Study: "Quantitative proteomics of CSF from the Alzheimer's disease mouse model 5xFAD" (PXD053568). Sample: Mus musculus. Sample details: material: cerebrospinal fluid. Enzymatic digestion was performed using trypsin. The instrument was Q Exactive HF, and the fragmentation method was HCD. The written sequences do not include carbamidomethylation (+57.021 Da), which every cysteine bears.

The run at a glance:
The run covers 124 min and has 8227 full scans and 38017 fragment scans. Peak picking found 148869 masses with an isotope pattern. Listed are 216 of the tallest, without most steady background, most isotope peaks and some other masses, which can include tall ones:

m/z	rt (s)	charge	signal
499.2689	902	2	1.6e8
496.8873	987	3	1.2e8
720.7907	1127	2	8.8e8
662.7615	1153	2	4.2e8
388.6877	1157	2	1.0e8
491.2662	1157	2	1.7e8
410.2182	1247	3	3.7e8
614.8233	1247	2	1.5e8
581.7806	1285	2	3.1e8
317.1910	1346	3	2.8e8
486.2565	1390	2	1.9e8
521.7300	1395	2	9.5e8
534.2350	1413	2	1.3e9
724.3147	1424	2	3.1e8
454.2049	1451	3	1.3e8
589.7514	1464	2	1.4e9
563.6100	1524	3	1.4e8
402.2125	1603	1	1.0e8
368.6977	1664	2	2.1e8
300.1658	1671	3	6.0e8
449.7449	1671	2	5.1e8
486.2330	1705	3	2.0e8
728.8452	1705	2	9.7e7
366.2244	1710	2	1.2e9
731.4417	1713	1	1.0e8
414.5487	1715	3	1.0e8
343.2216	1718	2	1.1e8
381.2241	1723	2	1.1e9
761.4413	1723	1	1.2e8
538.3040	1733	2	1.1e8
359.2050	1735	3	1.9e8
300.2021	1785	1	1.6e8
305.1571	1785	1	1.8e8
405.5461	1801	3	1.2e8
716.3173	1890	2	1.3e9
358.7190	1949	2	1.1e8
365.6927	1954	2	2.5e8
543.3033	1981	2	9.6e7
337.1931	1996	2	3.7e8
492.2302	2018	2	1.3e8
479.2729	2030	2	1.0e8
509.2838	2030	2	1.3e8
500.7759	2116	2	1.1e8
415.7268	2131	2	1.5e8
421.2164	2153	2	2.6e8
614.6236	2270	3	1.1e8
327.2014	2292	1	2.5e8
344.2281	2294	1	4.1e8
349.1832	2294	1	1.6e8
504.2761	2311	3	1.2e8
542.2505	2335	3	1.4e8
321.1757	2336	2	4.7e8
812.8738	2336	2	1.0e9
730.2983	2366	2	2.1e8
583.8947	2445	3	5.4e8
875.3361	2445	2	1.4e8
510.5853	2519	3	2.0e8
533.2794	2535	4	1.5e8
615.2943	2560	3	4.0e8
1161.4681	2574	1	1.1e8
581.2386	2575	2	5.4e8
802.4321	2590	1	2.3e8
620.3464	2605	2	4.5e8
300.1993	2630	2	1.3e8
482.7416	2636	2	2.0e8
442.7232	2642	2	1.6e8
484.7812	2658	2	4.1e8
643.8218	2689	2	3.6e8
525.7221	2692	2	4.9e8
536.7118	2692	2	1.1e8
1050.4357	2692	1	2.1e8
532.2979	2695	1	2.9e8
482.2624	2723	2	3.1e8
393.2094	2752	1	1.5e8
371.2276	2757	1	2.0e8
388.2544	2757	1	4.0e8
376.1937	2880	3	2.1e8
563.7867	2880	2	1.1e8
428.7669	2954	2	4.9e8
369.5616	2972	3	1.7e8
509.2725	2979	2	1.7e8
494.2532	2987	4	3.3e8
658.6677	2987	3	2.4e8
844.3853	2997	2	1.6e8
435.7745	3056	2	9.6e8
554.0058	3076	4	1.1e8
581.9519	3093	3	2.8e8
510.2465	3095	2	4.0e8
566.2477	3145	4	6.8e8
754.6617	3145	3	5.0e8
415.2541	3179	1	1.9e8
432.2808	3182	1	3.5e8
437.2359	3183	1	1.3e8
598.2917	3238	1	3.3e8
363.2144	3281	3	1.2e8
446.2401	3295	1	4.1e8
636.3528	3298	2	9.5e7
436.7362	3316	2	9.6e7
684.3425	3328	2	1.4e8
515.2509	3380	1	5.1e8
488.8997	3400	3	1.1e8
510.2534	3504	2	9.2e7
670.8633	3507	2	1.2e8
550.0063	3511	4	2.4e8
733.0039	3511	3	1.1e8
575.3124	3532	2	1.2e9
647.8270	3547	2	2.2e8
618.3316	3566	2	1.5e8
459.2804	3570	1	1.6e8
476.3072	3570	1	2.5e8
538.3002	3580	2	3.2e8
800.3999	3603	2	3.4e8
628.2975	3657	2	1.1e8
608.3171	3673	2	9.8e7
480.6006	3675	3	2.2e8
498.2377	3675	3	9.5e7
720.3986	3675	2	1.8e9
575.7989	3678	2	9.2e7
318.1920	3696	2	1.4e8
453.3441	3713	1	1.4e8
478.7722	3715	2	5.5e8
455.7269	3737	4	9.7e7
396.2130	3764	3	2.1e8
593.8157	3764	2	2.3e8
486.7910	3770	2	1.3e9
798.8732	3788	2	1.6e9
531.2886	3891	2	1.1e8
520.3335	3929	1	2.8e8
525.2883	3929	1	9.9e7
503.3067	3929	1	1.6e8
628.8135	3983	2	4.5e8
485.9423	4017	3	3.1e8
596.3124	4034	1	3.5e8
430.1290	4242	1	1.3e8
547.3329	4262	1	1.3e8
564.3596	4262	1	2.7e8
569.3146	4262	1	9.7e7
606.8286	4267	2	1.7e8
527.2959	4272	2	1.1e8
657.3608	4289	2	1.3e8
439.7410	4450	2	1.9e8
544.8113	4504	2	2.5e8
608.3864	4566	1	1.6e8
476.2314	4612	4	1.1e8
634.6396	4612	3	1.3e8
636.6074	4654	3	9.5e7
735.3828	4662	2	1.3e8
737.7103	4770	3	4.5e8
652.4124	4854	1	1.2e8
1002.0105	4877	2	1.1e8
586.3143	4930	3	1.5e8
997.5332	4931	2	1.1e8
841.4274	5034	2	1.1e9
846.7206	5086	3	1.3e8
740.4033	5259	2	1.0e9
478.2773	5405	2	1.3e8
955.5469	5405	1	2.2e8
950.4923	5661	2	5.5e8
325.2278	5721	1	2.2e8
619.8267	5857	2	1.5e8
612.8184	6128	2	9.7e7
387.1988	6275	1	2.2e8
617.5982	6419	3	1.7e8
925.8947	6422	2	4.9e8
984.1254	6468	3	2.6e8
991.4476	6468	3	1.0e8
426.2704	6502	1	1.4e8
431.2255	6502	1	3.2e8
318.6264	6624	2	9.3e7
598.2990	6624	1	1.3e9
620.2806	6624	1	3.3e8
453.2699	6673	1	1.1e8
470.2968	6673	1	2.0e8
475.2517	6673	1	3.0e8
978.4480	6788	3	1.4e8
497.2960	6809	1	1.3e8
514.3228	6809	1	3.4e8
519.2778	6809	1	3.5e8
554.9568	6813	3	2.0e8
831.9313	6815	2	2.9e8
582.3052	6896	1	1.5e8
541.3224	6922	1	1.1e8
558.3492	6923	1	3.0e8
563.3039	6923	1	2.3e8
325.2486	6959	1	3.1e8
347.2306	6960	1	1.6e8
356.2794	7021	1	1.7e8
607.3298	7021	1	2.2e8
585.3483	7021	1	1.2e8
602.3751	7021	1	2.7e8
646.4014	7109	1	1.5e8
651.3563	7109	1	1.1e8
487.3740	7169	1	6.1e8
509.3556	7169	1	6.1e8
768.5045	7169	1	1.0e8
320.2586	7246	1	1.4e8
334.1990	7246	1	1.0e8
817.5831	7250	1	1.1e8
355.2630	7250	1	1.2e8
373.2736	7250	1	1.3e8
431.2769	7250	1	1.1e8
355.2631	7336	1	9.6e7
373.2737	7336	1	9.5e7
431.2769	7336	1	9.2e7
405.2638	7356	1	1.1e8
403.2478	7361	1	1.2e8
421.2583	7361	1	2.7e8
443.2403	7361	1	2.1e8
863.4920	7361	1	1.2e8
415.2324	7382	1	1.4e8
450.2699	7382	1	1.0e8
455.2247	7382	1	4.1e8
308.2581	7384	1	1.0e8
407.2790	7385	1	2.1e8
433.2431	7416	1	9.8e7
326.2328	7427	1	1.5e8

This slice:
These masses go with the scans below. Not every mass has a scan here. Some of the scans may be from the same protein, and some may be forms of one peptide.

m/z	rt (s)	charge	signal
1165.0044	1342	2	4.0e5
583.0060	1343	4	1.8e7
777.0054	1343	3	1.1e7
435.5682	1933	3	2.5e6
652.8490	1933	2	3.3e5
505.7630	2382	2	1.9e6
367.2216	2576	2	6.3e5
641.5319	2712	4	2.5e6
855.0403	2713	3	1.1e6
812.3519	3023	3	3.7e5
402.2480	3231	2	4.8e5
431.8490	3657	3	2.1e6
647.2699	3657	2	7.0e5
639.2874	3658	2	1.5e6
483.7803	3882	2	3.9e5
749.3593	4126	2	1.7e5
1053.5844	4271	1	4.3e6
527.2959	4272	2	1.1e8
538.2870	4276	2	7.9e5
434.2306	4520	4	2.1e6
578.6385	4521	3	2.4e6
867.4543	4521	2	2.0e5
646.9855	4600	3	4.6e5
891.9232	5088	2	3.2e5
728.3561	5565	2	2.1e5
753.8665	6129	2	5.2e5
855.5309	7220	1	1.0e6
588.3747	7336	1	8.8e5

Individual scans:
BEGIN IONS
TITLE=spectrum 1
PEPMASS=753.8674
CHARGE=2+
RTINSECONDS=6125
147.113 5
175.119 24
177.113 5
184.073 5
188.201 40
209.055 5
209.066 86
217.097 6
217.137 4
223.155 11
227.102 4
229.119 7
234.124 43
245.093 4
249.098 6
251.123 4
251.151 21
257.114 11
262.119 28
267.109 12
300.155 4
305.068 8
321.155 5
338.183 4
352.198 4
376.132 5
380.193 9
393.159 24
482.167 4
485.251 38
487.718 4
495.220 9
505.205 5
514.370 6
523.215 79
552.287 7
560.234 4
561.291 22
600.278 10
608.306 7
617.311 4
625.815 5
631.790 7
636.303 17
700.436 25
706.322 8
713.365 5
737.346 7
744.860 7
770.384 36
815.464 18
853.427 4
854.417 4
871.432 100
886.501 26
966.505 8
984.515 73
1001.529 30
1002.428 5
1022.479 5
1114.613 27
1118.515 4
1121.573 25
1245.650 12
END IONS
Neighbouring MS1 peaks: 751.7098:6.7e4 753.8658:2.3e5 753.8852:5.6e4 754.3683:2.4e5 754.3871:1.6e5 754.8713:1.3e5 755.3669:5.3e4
Fragment ions: y1 at 175.119, internal HL-CO at 223.155, a2 at 229.119, internal EH-H2O at 249.098, internal HL at 251.151, b2 at 257.114, internal EH at 267.109, y2-NH3 at 321.155, y2 at 338.183, internal HLT at 352.198, internal IEH at 380.193, y3 at 485.251, a4 at 495.220, b4-H2O at 505.205, b4 at 523.215, y9-H2O++ at 552.287, y9++ at 561.291, y4 at 600.278, a5 at 608.306, y10++ at 625.815, b5 at 636.303, y5 at 713.365, b6 at 737.346, precursor-H2O++ at 744.860, y6 at 770.384, y7-H2O at 853.427, y7 at 871.432, y8-H2O at 966.505, y8 at 984.515, b9 at 1022.479, y9 at 1121.573
Ranked matches:
  [+27.9949]-DIEHLTGLDFYR (prob. 0.80)

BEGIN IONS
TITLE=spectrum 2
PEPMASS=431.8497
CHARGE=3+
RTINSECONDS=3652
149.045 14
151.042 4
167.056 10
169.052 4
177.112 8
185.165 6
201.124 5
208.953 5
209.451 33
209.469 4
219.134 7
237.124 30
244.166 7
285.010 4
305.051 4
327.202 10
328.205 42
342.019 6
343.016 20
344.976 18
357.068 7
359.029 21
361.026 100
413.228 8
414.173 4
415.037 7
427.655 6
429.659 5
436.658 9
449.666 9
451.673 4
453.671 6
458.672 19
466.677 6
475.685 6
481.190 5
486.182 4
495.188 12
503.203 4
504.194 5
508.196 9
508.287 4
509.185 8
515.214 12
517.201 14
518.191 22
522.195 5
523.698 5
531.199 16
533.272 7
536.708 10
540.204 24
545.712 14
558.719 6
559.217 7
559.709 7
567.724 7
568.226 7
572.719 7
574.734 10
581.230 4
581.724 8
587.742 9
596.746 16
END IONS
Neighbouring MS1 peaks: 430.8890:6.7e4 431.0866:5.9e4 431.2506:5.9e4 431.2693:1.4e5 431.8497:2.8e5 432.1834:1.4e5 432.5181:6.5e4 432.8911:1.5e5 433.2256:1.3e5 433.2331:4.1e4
Fragment ions: a2 at 237.124, y7-H2O++ at 449.666, y7++ at 458.672, b8-H2O++ at 508.196, y8++ at 515.214, b8++ at 517.201, b9-H2O++ at 572.719, b9++ at 581.724, y9-H2O++ at 587.742, y9++ at 596.746
Ranked matches:
  TYLHTYESEI and a calcium ion in place of two protons (+37.947 Da), position not fixed by the fragments (prob. 0.90)

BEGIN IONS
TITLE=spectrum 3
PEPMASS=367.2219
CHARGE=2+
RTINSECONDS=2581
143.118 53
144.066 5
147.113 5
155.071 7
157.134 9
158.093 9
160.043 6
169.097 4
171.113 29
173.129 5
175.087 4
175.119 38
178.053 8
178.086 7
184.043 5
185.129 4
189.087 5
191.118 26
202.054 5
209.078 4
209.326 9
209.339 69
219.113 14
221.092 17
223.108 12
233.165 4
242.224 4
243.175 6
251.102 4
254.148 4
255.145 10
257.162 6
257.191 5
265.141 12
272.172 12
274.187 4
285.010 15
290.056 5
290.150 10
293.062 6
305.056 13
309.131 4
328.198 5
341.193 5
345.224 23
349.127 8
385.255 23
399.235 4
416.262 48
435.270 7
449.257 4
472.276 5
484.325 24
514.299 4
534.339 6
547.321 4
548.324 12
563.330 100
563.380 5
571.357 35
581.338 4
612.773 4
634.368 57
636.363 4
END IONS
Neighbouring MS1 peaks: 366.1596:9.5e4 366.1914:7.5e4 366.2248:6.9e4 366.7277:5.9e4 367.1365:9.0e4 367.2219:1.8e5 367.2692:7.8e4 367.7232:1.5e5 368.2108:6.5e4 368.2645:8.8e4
Fragment ions: a2 at 143.118, y1-NH3 at 158.093, b2 at 171.113, y1 at 175.119, internal AF-CO at 191.118, internal AF at 219.113, y2-NH3 at 257.162, y2 at 274.187, internal AFA at 290.150, y3-NH3 at 328.198, y3 at 345.224, y4-NH3 at 399.235, y4 at 416.262, y5 at 563.330, y6 at 634.368
Ranked matches:
  VAFAAVR (prob. 0.98)

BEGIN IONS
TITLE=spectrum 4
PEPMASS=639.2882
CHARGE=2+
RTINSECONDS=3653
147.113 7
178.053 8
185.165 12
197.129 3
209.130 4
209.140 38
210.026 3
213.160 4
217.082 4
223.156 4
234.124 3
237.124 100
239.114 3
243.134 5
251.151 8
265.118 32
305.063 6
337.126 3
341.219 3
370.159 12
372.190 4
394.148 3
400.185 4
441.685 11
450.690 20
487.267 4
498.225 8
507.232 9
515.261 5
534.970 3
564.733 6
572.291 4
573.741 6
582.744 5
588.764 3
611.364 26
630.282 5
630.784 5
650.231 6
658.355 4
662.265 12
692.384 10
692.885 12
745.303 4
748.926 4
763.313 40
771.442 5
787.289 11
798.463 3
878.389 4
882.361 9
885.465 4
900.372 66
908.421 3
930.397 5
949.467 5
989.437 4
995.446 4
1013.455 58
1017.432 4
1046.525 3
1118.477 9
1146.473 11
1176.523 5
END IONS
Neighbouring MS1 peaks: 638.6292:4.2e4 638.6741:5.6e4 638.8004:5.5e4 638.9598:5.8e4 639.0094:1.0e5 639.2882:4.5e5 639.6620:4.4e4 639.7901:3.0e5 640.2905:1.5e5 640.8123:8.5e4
Against scan 2, the neutral mass is about 15.97 Da lighter. Shifted by that mass, divided by the ion's charge: scan 2's b9++ to 573.741, y7++ to 450.690, y8++ to 507.232, y9++ to 588.764.
Fragment ions: internal ES at 217.082, internal LH-CO at 223.156, a2 at 237.124, internal HT at 239.114, internal LH at 251.151, b2 at 265.118, y3 at 370.159, y7-H2O++ at 441.685, y7++ at 450.690, a4 at 487.267, b8++ at 498.225, y8++ at 507.232, b4 at 515.261, b9-H2O++ at 564.733, b9++ at 573.741, y9++ at 588.764, precursor-H2O++ at 630.282, precursor-H2O++ isotope at 630.784, y5 at 662.265, y6-H2O at 745.303, y6 at 763.313, y7-H2O at 882.361, y7 at 900.372, b7 at 908.421, b8 at 995.446, y8 at 1013.455, a9 at 1118.477, b9 at 1146.473, y9 at 1176.523
Ranked matches:
  TYLHTYESEI, carrying a sodium ion in place of a proton (+21.982 Da) at an undetermined site (prob. 0.90)

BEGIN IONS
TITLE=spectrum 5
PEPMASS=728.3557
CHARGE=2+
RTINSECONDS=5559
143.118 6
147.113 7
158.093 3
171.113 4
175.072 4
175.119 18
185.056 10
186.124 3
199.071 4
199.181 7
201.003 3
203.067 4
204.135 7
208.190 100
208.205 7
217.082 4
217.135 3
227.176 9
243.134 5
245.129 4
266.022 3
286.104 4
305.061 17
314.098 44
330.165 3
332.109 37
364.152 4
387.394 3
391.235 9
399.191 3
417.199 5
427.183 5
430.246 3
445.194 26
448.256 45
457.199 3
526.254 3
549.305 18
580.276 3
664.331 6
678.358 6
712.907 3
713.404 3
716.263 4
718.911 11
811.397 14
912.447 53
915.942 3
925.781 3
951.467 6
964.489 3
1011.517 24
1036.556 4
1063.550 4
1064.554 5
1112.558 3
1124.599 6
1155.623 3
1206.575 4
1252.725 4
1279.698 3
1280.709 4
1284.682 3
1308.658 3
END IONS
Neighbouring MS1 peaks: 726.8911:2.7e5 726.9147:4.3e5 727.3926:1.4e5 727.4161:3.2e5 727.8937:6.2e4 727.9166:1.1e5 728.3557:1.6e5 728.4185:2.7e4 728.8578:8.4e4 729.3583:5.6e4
Fragment ions: y1 at 147.113, a2 at 175.072, b2-H2O at 185.056, y2-H2O at 186.124, internal SE-H2O at 199.071, b2 at 203.067, y2 at 204.135, internal SE at 217.082, internal PF-CO at 217.135, internal EL at 243.134, internal PF at 245.129, b3-H2O at 314.098, internal SEL at 330.165, b3 at 332.109, internal TFD at 364.152, a4 at 417.199, b4-H2O at 427.183, y4-H2O at 430.246, b4 at 445.194, y4 at 448.256, b5-H2O at 526.254, y5 at 549.305, y6 at 664.331, y7 at 811.397, y8 at 912.447, y9 at 1011.517, y10 at 1124.599
Ranked matches:
  DSELVTFDTPFGK (prob. 0.99)

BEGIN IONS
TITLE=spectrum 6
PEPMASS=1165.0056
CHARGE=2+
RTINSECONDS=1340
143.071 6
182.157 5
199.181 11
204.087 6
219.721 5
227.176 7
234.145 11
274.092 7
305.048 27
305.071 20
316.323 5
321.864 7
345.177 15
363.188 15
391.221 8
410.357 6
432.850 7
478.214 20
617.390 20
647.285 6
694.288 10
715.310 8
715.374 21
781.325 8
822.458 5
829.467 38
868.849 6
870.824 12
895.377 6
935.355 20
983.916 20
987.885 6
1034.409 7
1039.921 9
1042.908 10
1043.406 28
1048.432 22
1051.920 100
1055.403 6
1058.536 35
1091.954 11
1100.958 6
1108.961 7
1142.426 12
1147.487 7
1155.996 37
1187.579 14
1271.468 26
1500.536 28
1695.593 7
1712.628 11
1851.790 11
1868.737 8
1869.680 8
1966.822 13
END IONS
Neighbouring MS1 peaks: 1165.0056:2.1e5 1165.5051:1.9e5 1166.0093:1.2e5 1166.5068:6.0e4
Fragment ions: a2 at 199.181, b2 at 227.176, y2 at 234.145, y3-H2O at 345.177, y3 at 363.188, internal PHR at 391.221, y4 at 478.214, b5 at 617.390, y6 at 694.288, y7 at 781.325, b7 at 829.467, b17++ at 983.916, b18-NH3++ at 1039.921, y18-H2O++ at 1042.908, y18-NH3++ at 1043.406, b18++ at 1048.432, y18++ at 1051.920, y9 at 1055.403, b9 at 1058.536, b19++ at 1091.954, y10 at 1142.426, precursor-H2O++ at 1155.996, b10 at 1187.579, y11 at 1271.468, y13 at 1500.536, y15-NH3 at 1695.593, y15 at 1712.628, b16 at 1851.790, y16 at 1868.737, b17 at 1966.822
Ranked matches:
  ILPHRPDNDESCNSSEDESK (prob. 0.99)

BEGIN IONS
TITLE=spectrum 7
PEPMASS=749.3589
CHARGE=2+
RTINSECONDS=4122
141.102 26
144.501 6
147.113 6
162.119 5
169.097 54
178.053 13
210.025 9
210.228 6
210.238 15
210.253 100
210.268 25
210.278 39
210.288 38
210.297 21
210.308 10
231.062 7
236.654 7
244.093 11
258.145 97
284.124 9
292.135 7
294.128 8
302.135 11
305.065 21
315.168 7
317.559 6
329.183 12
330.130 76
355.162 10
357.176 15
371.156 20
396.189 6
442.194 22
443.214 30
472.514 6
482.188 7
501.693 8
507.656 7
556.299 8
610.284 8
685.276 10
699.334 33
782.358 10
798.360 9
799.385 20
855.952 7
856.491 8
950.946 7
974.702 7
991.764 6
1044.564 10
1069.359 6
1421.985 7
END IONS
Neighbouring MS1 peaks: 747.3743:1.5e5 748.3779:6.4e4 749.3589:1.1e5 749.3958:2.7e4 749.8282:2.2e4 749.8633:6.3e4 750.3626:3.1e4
Fragment ions: b2 at 231.062, y3 at 258.145, internal DAP at 284.124, a3 at 302.135, y4 at 329.183, b3 at 330.130, internal ADAP at 355.162, internal LNE at 357.176, internal PSAD at 371.156, internal PSADA at 442.194, b4 at 443.214, b5 at 556.299, y8 at 699.334, b7-NH3 at 782.358, b7 at 799.385
Ranked matches:
  DDVILNEPSADAPAA (prob. 0.99)

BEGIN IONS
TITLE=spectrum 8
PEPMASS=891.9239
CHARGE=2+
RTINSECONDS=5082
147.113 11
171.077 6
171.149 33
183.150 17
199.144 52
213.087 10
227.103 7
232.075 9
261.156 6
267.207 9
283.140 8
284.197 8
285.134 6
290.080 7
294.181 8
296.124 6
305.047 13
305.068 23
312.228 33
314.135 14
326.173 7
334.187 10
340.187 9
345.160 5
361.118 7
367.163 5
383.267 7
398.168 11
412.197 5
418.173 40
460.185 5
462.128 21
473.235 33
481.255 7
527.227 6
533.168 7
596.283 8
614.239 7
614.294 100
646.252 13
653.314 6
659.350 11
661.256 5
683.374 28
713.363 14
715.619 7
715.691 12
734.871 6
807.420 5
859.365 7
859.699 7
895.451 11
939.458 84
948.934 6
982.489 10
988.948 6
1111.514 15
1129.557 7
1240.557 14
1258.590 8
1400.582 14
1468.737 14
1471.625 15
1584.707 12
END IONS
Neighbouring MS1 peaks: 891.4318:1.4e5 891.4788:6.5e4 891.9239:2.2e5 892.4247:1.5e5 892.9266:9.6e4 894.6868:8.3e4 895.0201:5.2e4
Fragment ions: a2 at 171.149, b2 at 199.144, internal DP at 213.087, internal PE at 227.103, internal AC at 232.075, internal VIA at 284.197, internal HF at 285.134, internal CE at 290.080, b3 at 312.228, internal PEV at 326.173, internal PVH at 334.187, internal IAC at 345.160, internal ACE at 361.118, b4 at 383.267, y3 at 418.173, internal CEGD at 462.128, internal PVHF at 481.255, y5-H2O at 596.283, y5 at 614.294, internal PEVPVH at 659.350, y6 at 713.363, y8 at 939.458, y10 at 1111.514, y11 at 1240.557, y12 at 1400.582, y13 at 1471.625, y14 at 1584.707
Ranked matches:
  VVIACEGDPEVPVHFD (prob. 0.99)

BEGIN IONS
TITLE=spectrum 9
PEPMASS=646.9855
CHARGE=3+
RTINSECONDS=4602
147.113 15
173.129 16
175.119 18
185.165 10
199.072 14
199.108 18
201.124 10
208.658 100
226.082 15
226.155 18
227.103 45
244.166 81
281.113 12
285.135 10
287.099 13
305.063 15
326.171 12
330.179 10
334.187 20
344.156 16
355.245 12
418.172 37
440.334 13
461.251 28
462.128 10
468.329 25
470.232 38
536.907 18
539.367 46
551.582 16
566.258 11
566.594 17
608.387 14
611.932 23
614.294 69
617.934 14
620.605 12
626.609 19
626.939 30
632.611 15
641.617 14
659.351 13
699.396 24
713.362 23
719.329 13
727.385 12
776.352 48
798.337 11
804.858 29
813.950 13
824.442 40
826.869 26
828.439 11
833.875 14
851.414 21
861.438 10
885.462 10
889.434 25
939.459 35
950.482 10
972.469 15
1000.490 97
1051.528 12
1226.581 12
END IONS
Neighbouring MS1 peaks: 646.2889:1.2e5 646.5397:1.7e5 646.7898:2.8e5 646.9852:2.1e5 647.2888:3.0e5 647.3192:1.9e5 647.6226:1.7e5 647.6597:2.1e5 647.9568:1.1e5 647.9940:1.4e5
Against scan 8, the neutral mass is about 156.10 Da heavier. Shared peaks include that scan's y3, y5, y6 and y8. Moved by the same mass: scan 8's b2 to 355.245 (b3 here), b3 to 468.329 (b4 here), b4 to 539.367 (b5 here).
Fragment ions: b4-NH3++ at 226.155, y2 at 281.113, internal PEV at 326.171, internal PVH at 334.187, b3 at 355.245, y3 at 418.172, a4 at 440.334, internal CEGD at 462.128, b4 at 468.329, y8++ at 470.232, b5 at 539.367, y5 at 614.294, internal PEVPVH at 659.351, b6 at 699.396, y6 at 713.362, b7 at 828.439, b8 at 885.462, y8 at 939.459, b9 at 1000.490, b11 at 1226.581
Ranked matches:
  RVVIACEGDPEVPVHFD (prob. 0.99)

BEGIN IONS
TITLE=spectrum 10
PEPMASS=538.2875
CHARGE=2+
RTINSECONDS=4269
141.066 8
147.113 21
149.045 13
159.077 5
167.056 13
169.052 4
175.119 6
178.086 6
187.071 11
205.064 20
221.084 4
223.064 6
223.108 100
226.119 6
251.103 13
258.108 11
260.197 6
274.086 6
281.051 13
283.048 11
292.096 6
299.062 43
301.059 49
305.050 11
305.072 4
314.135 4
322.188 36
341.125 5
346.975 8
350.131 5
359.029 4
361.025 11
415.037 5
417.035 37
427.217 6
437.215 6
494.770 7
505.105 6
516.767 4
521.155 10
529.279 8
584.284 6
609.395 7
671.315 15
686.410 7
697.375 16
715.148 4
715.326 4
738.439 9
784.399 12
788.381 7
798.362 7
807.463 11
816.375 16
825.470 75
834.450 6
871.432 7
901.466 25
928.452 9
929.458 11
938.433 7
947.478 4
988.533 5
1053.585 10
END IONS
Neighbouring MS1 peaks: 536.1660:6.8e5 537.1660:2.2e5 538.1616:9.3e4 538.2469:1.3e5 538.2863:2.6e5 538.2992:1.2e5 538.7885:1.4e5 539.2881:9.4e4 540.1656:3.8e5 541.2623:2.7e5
Fragment ions: y1 at 147.113, a2 at 223.108, b2 at 251.103, y2 at 260.197, y8++ at 494.770, precursor-H2O++ at 529.279, b6 at 715.326, y6 at 738.439, a7 at 788.381, b7-H2O at 798.362, y7-H2O at 807.463, b7 at 816.375, y7 at 825.470, a8 at 901.466, b8 at 929.458, y8 at 988.533
Ranked matches:
  SYSEILTLK, carrying a sodium ion in place of a proton (+21.982 Da) at an undetermined site (prob. 0.90)

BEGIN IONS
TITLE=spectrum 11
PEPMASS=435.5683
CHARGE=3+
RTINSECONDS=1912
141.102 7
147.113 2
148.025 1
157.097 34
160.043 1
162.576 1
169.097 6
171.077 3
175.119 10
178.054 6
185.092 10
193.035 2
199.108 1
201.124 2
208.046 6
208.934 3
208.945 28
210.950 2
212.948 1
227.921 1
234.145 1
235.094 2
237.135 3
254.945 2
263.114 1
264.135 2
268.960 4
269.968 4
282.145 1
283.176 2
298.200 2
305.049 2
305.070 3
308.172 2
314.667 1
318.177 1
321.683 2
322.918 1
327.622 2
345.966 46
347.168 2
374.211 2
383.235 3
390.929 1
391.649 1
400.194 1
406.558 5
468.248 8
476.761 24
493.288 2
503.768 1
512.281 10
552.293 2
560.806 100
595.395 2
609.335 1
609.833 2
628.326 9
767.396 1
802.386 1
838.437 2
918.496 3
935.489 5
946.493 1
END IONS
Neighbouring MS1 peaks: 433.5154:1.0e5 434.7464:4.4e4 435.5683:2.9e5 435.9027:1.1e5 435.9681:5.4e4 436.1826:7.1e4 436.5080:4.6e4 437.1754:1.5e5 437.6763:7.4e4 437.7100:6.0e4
Fragment ions: internal PA-CO at 141.102, a2 at 157.097, internal PA at 169.097, y1 at 175.119, b2 at 185.092, b3-H2O at 264.135, b3 at 282.145, y5++ at 314.667, y11+++ at 406.558, y8-NH3++ at 468.248, y8++ at 476.761, internal PAPAR at 493.288, y9-NH3++ at 503.768, y9++ at 512.281, y10-NH3++ at 552.293, y10++ at 560.806, y11++ at 609.335, y5 at 628.326, y6-NH3 at 767.396, y7-NH3 at 838.437, y8-NH3 at 935.489
Ranked matches:
  SPPAPARPPCVR (prob. 0.99)

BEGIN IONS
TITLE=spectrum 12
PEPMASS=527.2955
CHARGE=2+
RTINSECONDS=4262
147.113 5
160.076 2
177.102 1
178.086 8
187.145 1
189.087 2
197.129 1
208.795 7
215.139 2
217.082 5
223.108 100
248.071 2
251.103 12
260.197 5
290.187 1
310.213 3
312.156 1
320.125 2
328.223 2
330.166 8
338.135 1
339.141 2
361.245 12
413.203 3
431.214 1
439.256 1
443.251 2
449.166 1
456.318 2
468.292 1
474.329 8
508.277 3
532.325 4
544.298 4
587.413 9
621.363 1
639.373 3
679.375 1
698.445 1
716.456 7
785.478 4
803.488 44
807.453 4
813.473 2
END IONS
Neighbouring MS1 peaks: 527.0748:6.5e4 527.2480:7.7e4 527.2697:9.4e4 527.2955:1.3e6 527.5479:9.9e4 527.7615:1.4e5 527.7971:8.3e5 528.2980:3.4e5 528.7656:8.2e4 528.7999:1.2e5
Compared with scan 10, this peptide measures about 21.98 Da lighter. The peaks in common include that scan's b2, y1 and y2. Shifted by that mass: that scan's y6 to 716.456, y7 to 803.488.
Fragment ions: y1 at 147.113, internal LT-CO at 187.145, internal SE-CO at 189.087, internal LT-H2O at 197.129, internal LT at 215.139, internal SE at 217.082, a2 at 223.108, b2 at 251.103, y2 at 260.197, internal ILT-H2O at 310.213, internal SEI-H2O at 312.156, b3-H2O at 320.125, internal ILT at 328.223, internal SEI at 330.166, b3 at 338.135, y3 at 361.245, internal SEIL at 443.251, b4-H2O at 449.166, y4-H2O at 456.318, y4 at 474.329, y5 at 587.413, y6-H2O at 698.445, y6 at 716.456, y7-H2O at 785.478, y7 at 803.488
Ranked matches:
  SYSEILTLK (prob. 0.99)

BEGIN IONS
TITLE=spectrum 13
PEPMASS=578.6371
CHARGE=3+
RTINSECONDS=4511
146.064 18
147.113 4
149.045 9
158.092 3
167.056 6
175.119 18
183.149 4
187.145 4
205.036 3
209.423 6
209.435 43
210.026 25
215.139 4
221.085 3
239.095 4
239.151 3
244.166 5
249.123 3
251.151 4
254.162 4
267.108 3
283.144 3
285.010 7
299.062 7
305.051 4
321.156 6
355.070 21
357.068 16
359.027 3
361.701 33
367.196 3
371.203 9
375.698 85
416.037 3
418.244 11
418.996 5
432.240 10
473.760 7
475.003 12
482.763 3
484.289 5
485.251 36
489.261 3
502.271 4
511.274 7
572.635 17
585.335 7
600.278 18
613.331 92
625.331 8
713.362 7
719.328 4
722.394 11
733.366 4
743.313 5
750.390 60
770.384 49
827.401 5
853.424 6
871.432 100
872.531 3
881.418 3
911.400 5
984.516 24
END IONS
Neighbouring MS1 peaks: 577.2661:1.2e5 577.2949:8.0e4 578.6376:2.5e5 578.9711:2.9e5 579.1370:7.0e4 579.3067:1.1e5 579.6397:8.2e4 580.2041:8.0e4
Fragment ions: y1-NH3 at 158.092, y1 at 175.119, internal LT-CO at 187.145, internal LT at 215.139, b2-NH3 at 239.151, internal HL at 251.151, internal EH at 267.108, y2-NH3 at 321.156, b3 at 371.203, b6++ at 375.698, b7++ at 432.240, b8-H2O++ at 473.760, b8++ at 482.763, b4 at 484.289, y3 at 485.251, b9-H2O++ at 502.271, b9++ at 511.274, precursor-H2O+++ at 572.635, a5 at 585.335, y4 at 600.278, b5 at 613.331, b11++ at 625.331, y5 at 713.362, a6 at 722.394, b6-NH3 at 733.366, b6 at 750.390, y6 at 770.384, y7-H2O at 853.424, y7 at 871.432, y8 at 984.516
Ranked matches:
  VRDIEHLTGLDFYR (prob. 0.99)

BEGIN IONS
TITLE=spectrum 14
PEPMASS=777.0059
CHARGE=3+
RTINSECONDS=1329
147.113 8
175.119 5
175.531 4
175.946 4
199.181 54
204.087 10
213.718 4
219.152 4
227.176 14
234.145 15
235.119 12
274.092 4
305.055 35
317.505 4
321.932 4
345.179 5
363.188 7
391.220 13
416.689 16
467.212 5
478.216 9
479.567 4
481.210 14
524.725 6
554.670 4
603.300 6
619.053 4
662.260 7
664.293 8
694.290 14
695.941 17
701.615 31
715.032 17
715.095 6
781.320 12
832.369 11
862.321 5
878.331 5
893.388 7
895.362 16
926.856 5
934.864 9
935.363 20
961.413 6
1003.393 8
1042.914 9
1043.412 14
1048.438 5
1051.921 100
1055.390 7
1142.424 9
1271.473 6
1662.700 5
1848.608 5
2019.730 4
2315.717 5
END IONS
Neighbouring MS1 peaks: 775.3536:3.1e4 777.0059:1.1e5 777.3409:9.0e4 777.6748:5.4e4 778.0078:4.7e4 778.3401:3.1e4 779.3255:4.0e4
Same neutral mass as scan 6, in a different charge state and at about the same time. Shared peaks include that scan's y3, y4, y6, y7, y9, y10, y11 and y18++.
Fragment ions: y1 at 147.113, a2 at 199.181, b2 at 227.176, y2 at 234.145, internal PH at 235.119, y3-H2O at 345.179, y3 at 363.188, internal PHR at 391.220, y4 at 478.216, internal PHRPD at 603.300, y6 at 694.290, y18+++ at 701.615, y7 at 781.320, y8-NH3 at 878.331, y8 at 895.362, y16++ at 934.864, y16++ isotope at 935.363, y17++ at 1003.393, y18-H2O++ at 1042.914, y18-NH3++ at 1043.412, b18++ at 1048.438, y18++ at 1051.921, y9 at 1055.390, y10 at 1142.424, y11 at 1271.473
Ranked matches:
  ILPHRPDNDESCNSSEDESK (prob. 0.99)

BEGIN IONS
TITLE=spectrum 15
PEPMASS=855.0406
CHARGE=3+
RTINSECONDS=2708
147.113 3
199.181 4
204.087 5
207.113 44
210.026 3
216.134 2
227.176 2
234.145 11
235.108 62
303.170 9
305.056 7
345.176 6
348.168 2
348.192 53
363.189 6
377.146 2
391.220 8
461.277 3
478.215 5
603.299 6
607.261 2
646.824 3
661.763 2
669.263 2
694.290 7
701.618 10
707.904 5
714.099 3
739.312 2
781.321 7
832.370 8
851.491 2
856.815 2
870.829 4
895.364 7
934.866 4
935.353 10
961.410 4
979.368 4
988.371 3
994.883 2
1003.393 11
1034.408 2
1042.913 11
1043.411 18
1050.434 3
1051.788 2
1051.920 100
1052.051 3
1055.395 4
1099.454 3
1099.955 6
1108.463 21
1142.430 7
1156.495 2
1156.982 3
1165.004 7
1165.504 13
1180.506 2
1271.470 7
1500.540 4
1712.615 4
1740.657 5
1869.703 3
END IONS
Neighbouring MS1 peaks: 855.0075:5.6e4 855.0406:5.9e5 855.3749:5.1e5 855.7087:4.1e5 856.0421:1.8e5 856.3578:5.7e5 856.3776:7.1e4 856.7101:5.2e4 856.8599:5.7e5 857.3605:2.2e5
Compared with scan 6, this peptide measures about 234.10 Da heavier. Shared peaks include scan 6's y6, y7, y9, y10, y11, y13, y15 and y18++. Shifted by that mass: that scan's b2 to 461.277 (b4 here), b5 to 851.491 (b7 here).
Fragment ions: y1 at 147.113, internal IL-CO at 199.181, a2 at 207.113, y2-H2O at 216.134, internal IL at 227.176, y2 at 234.145, b2 at 235.108, y3-H2O at 345.176, b3 at 348.192, y3 at 363.189, internal PHR at 391.220, b4 at 461.277, y4 at 478.215, internal PHRPD at 603.299, y5 at 607.261, b11++ at 646.824, y6 at 694.290, y19+++ at 739.312, y7 at 781.321, b7 at 851.491, y15++ at 856.815, y8 at 895.364, y16++ at 934.866, y17-NH3++ at 994.883, y17++ at 1003.393, y18-H2O++ at 1042.913, y18-NH3++ at 1043.411, y18++ at 1051.920, y9 at 1055.395, y19-H2O++ at 1099.454, y19-NH3++ at 1099.955, y19++ at 1108.463, y10 at 1142.430, b20-NH3++ at 1156.982, y20++ at 1165.004, y20++ isotope at 1165.504, y11 at 1271.470, y13 at 1500.540, y15 at 1712.615
Ranked matches:
  SFILPHRPDNDESCNSSEDESK (prob. 0.99)

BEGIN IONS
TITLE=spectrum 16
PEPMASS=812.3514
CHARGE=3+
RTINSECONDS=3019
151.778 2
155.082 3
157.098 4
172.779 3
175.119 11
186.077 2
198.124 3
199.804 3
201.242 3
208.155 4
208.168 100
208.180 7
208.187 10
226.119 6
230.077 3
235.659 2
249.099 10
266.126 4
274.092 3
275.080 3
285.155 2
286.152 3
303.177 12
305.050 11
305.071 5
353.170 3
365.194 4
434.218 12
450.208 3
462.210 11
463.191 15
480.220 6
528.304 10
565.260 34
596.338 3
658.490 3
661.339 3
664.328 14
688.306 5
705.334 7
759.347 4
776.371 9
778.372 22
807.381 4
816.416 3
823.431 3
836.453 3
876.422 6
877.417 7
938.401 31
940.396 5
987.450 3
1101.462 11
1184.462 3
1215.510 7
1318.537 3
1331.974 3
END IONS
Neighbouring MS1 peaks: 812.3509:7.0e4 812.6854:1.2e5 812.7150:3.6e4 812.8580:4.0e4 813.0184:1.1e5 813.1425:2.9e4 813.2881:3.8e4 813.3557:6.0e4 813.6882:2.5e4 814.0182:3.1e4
Fragment ions: y1 at 175.119, internal PQ-CO at 198.124, internal PQ at 226.119, internal ND at 230.077, b2-NH3 at 249.099, b2 at 266.126, internal CN at 275.080, y2-NH3 at 286.152, y2 at 303.177, b6++ at 353.170, b3 at 365.194, y3 at 434.218, b4-H2O at 462.210, b4-NH3 at 463.191, b4 at 480.220, y4 at 565.260, y5 at 664.328, b6-NH3 at 688.306, b6 at 705.334, b7-NH3 at 759.347, b7 at 776.371, y6 at 778.372, b8 at 877.417, y7 at 938.401, y8 at 1101.462, y9 at 1215.510
Ranked matches:
  QHVDPQATGGNDNYCNVMMQR (prob. 0.99)

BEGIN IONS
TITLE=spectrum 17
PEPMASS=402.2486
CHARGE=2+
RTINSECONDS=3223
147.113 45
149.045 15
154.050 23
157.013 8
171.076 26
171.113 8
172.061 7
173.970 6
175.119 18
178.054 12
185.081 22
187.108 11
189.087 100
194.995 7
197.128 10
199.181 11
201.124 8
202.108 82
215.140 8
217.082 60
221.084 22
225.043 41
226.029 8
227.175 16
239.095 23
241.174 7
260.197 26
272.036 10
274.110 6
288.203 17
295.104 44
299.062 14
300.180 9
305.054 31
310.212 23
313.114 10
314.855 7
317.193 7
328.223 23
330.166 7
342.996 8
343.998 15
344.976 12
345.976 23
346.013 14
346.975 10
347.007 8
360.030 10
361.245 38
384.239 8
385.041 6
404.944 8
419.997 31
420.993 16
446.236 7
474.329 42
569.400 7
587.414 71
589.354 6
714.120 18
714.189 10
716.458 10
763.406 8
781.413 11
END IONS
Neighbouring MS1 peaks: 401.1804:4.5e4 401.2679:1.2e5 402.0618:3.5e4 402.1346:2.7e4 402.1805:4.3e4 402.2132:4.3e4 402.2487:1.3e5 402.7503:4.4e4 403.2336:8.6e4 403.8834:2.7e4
Against scan 12, this peptide measures about 250.09 Da lighter. The peaks in common include that scan's y1, y2, y3, y4, y5 and y6.
Fragment ions: y1 at 147.113, a2 at 189.087, b2 at 217.082, y2 at 260.197, internal ILT-H2O at 310.212, internal ILT at 328.223, b3 at 330.166, y3 at 361.245, y4 at 474.329, y5-H2O at 569.400, y5 at 587.414, y6 at 716.458
Ranked matches:
  SEILTLK (prob. 0.99)

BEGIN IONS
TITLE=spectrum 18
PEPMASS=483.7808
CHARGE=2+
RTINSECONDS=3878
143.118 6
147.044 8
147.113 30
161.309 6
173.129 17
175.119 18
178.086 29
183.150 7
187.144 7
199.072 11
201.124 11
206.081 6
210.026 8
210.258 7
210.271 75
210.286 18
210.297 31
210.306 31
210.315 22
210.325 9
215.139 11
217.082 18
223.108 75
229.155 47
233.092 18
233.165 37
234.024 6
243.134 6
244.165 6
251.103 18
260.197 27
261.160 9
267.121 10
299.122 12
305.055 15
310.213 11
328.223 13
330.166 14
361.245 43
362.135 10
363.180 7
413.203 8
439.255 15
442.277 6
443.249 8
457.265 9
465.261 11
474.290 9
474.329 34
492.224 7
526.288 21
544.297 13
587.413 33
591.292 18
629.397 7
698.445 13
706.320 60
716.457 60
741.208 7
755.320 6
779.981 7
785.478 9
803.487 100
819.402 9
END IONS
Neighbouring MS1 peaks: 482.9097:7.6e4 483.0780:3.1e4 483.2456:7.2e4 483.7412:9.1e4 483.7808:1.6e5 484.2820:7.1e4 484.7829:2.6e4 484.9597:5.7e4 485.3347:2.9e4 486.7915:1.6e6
Against scan 12, this peptide measures about 87.03 Da lighter. Shared peaks include scan 12's y1, y2, y3, y4, y5, y6 and y7. Shifted by that mass: scan 12's b3 to 251.103 (b2 here).
Fragment ions: y1 at 147.113, internal LT-CO at 187.144, internal SE-H2O at 199.072, internal LT at 215.139, internal SE at 217.082, a2 at 223.108, y4-NH3++ at 229.155, b2-H2O at 233.092, internal EI at 243.134, b2 at 251.103, y2 at 260.197, internal ILT-H2O at 310.213, internal ILT at 328.223, internal SEI at 330.166, y3 at 361.245, b3-H2O at 362.135, internal SEIL at 443.249, internal EILT at 457.265, y4 at 474.329, y5 at 587.413, y6-H2O at 698.445, y6 at 716.457, y7-H2O at 785.478, y7 at 803.487
Ranked matches:
  YSEILTLK (prob. 0.99)

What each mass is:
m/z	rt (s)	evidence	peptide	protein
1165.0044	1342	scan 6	ILPHRPDNDESCNSSEDESK	Enpp2
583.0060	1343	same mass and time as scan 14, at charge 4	ILPHRPDNDESCNSSEDESK	Enpp2
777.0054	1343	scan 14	ILPHRPDNDESCNSSEDESK	Enpp2
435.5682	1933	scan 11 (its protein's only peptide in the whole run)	SPPAPARPPCVR	Pianp (rests on one peptide)
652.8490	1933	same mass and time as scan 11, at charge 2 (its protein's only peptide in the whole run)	SPPAPARPPCVR	Pianp (rests on one peptide)
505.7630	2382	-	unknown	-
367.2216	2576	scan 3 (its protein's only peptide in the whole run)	VAFAAVR	Cbln3 (rests on one peptide)
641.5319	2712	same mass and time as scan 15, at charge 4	SFILPHRPDNDESCNSSEDESK	Enpp2
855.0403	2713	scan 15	SFILPHRPDNDESCNSSEDESK	Enpp2
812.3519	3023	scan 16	QHVDPQATGGNDNYCNVMMQR	Rnase4
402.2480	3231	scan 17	SEILTLK	Enpp2
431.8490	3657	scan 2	TYLHTYESEI and a calcium ion in place of two protons (+37.947 Da), position not fixed by the fragments	Enpp2
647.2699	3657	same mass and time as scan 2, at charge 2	TYLHTYESEI, carrying a calcium ion in place of two protons (+37.947 Da) at an undetermined site	Enpp2
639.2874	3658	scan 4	TYLHTYESEI plus a sodium ion in place of a proton (+21.982 Da), site not determined	Enpp2
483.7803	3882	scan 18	YSEILTLK	Enpp2
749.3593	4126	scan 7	DDVILNEPSADAPAA	Itm2b
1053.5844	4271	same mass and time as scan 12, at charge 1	SYSEILTLK	Enpp2
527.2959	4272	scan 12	SYSEILTLK	Enpp2
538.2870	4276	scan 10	SYSEILTLK, carrying a sodium ion in place of a proton (+21.982 Da) at an undetermined site	Enpp2
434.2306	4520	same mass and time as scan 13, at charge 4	VRDIEHLTGLDFYR	Enpp2
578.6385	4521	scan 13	VRDIEHLTGLDFYR	Enpp2
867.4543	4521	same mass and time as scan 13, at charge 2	VRDIEHLTGLDFYR	Enpp2
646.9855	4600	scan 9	RVVIACEGDPEVPVHFD	Rnase4
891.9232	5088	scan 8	VVIACEGDPEVPVHFD	Rnase4
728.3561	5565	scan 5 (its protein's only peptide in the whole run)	DSELVTFDTPFGK	Vnn3 (rests on one peptide)
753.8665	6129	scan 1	[+27.9949]-DIEHLTGLDFYR (uncertain)	Enpp2, if the peptide is right
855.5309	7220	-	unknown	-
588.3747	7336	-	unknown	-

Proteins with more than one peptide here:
- Scans 2, 4, 6, 10, 12, 13, 14, 15, 17 and 18: 7 peptides of Autotaxin (Enpp2, Q9R1E6). These scans cover residues 792-813, 826-839 and 844-862 of its 862 residues. Scan 1 may belong here too.
- Scans 8, 9 and 16: 3 peptides of Ribonuclease 4 (Rnase4, Q9JJH1). These scans cover residues 40-60 and 131-147 of its 148 residues.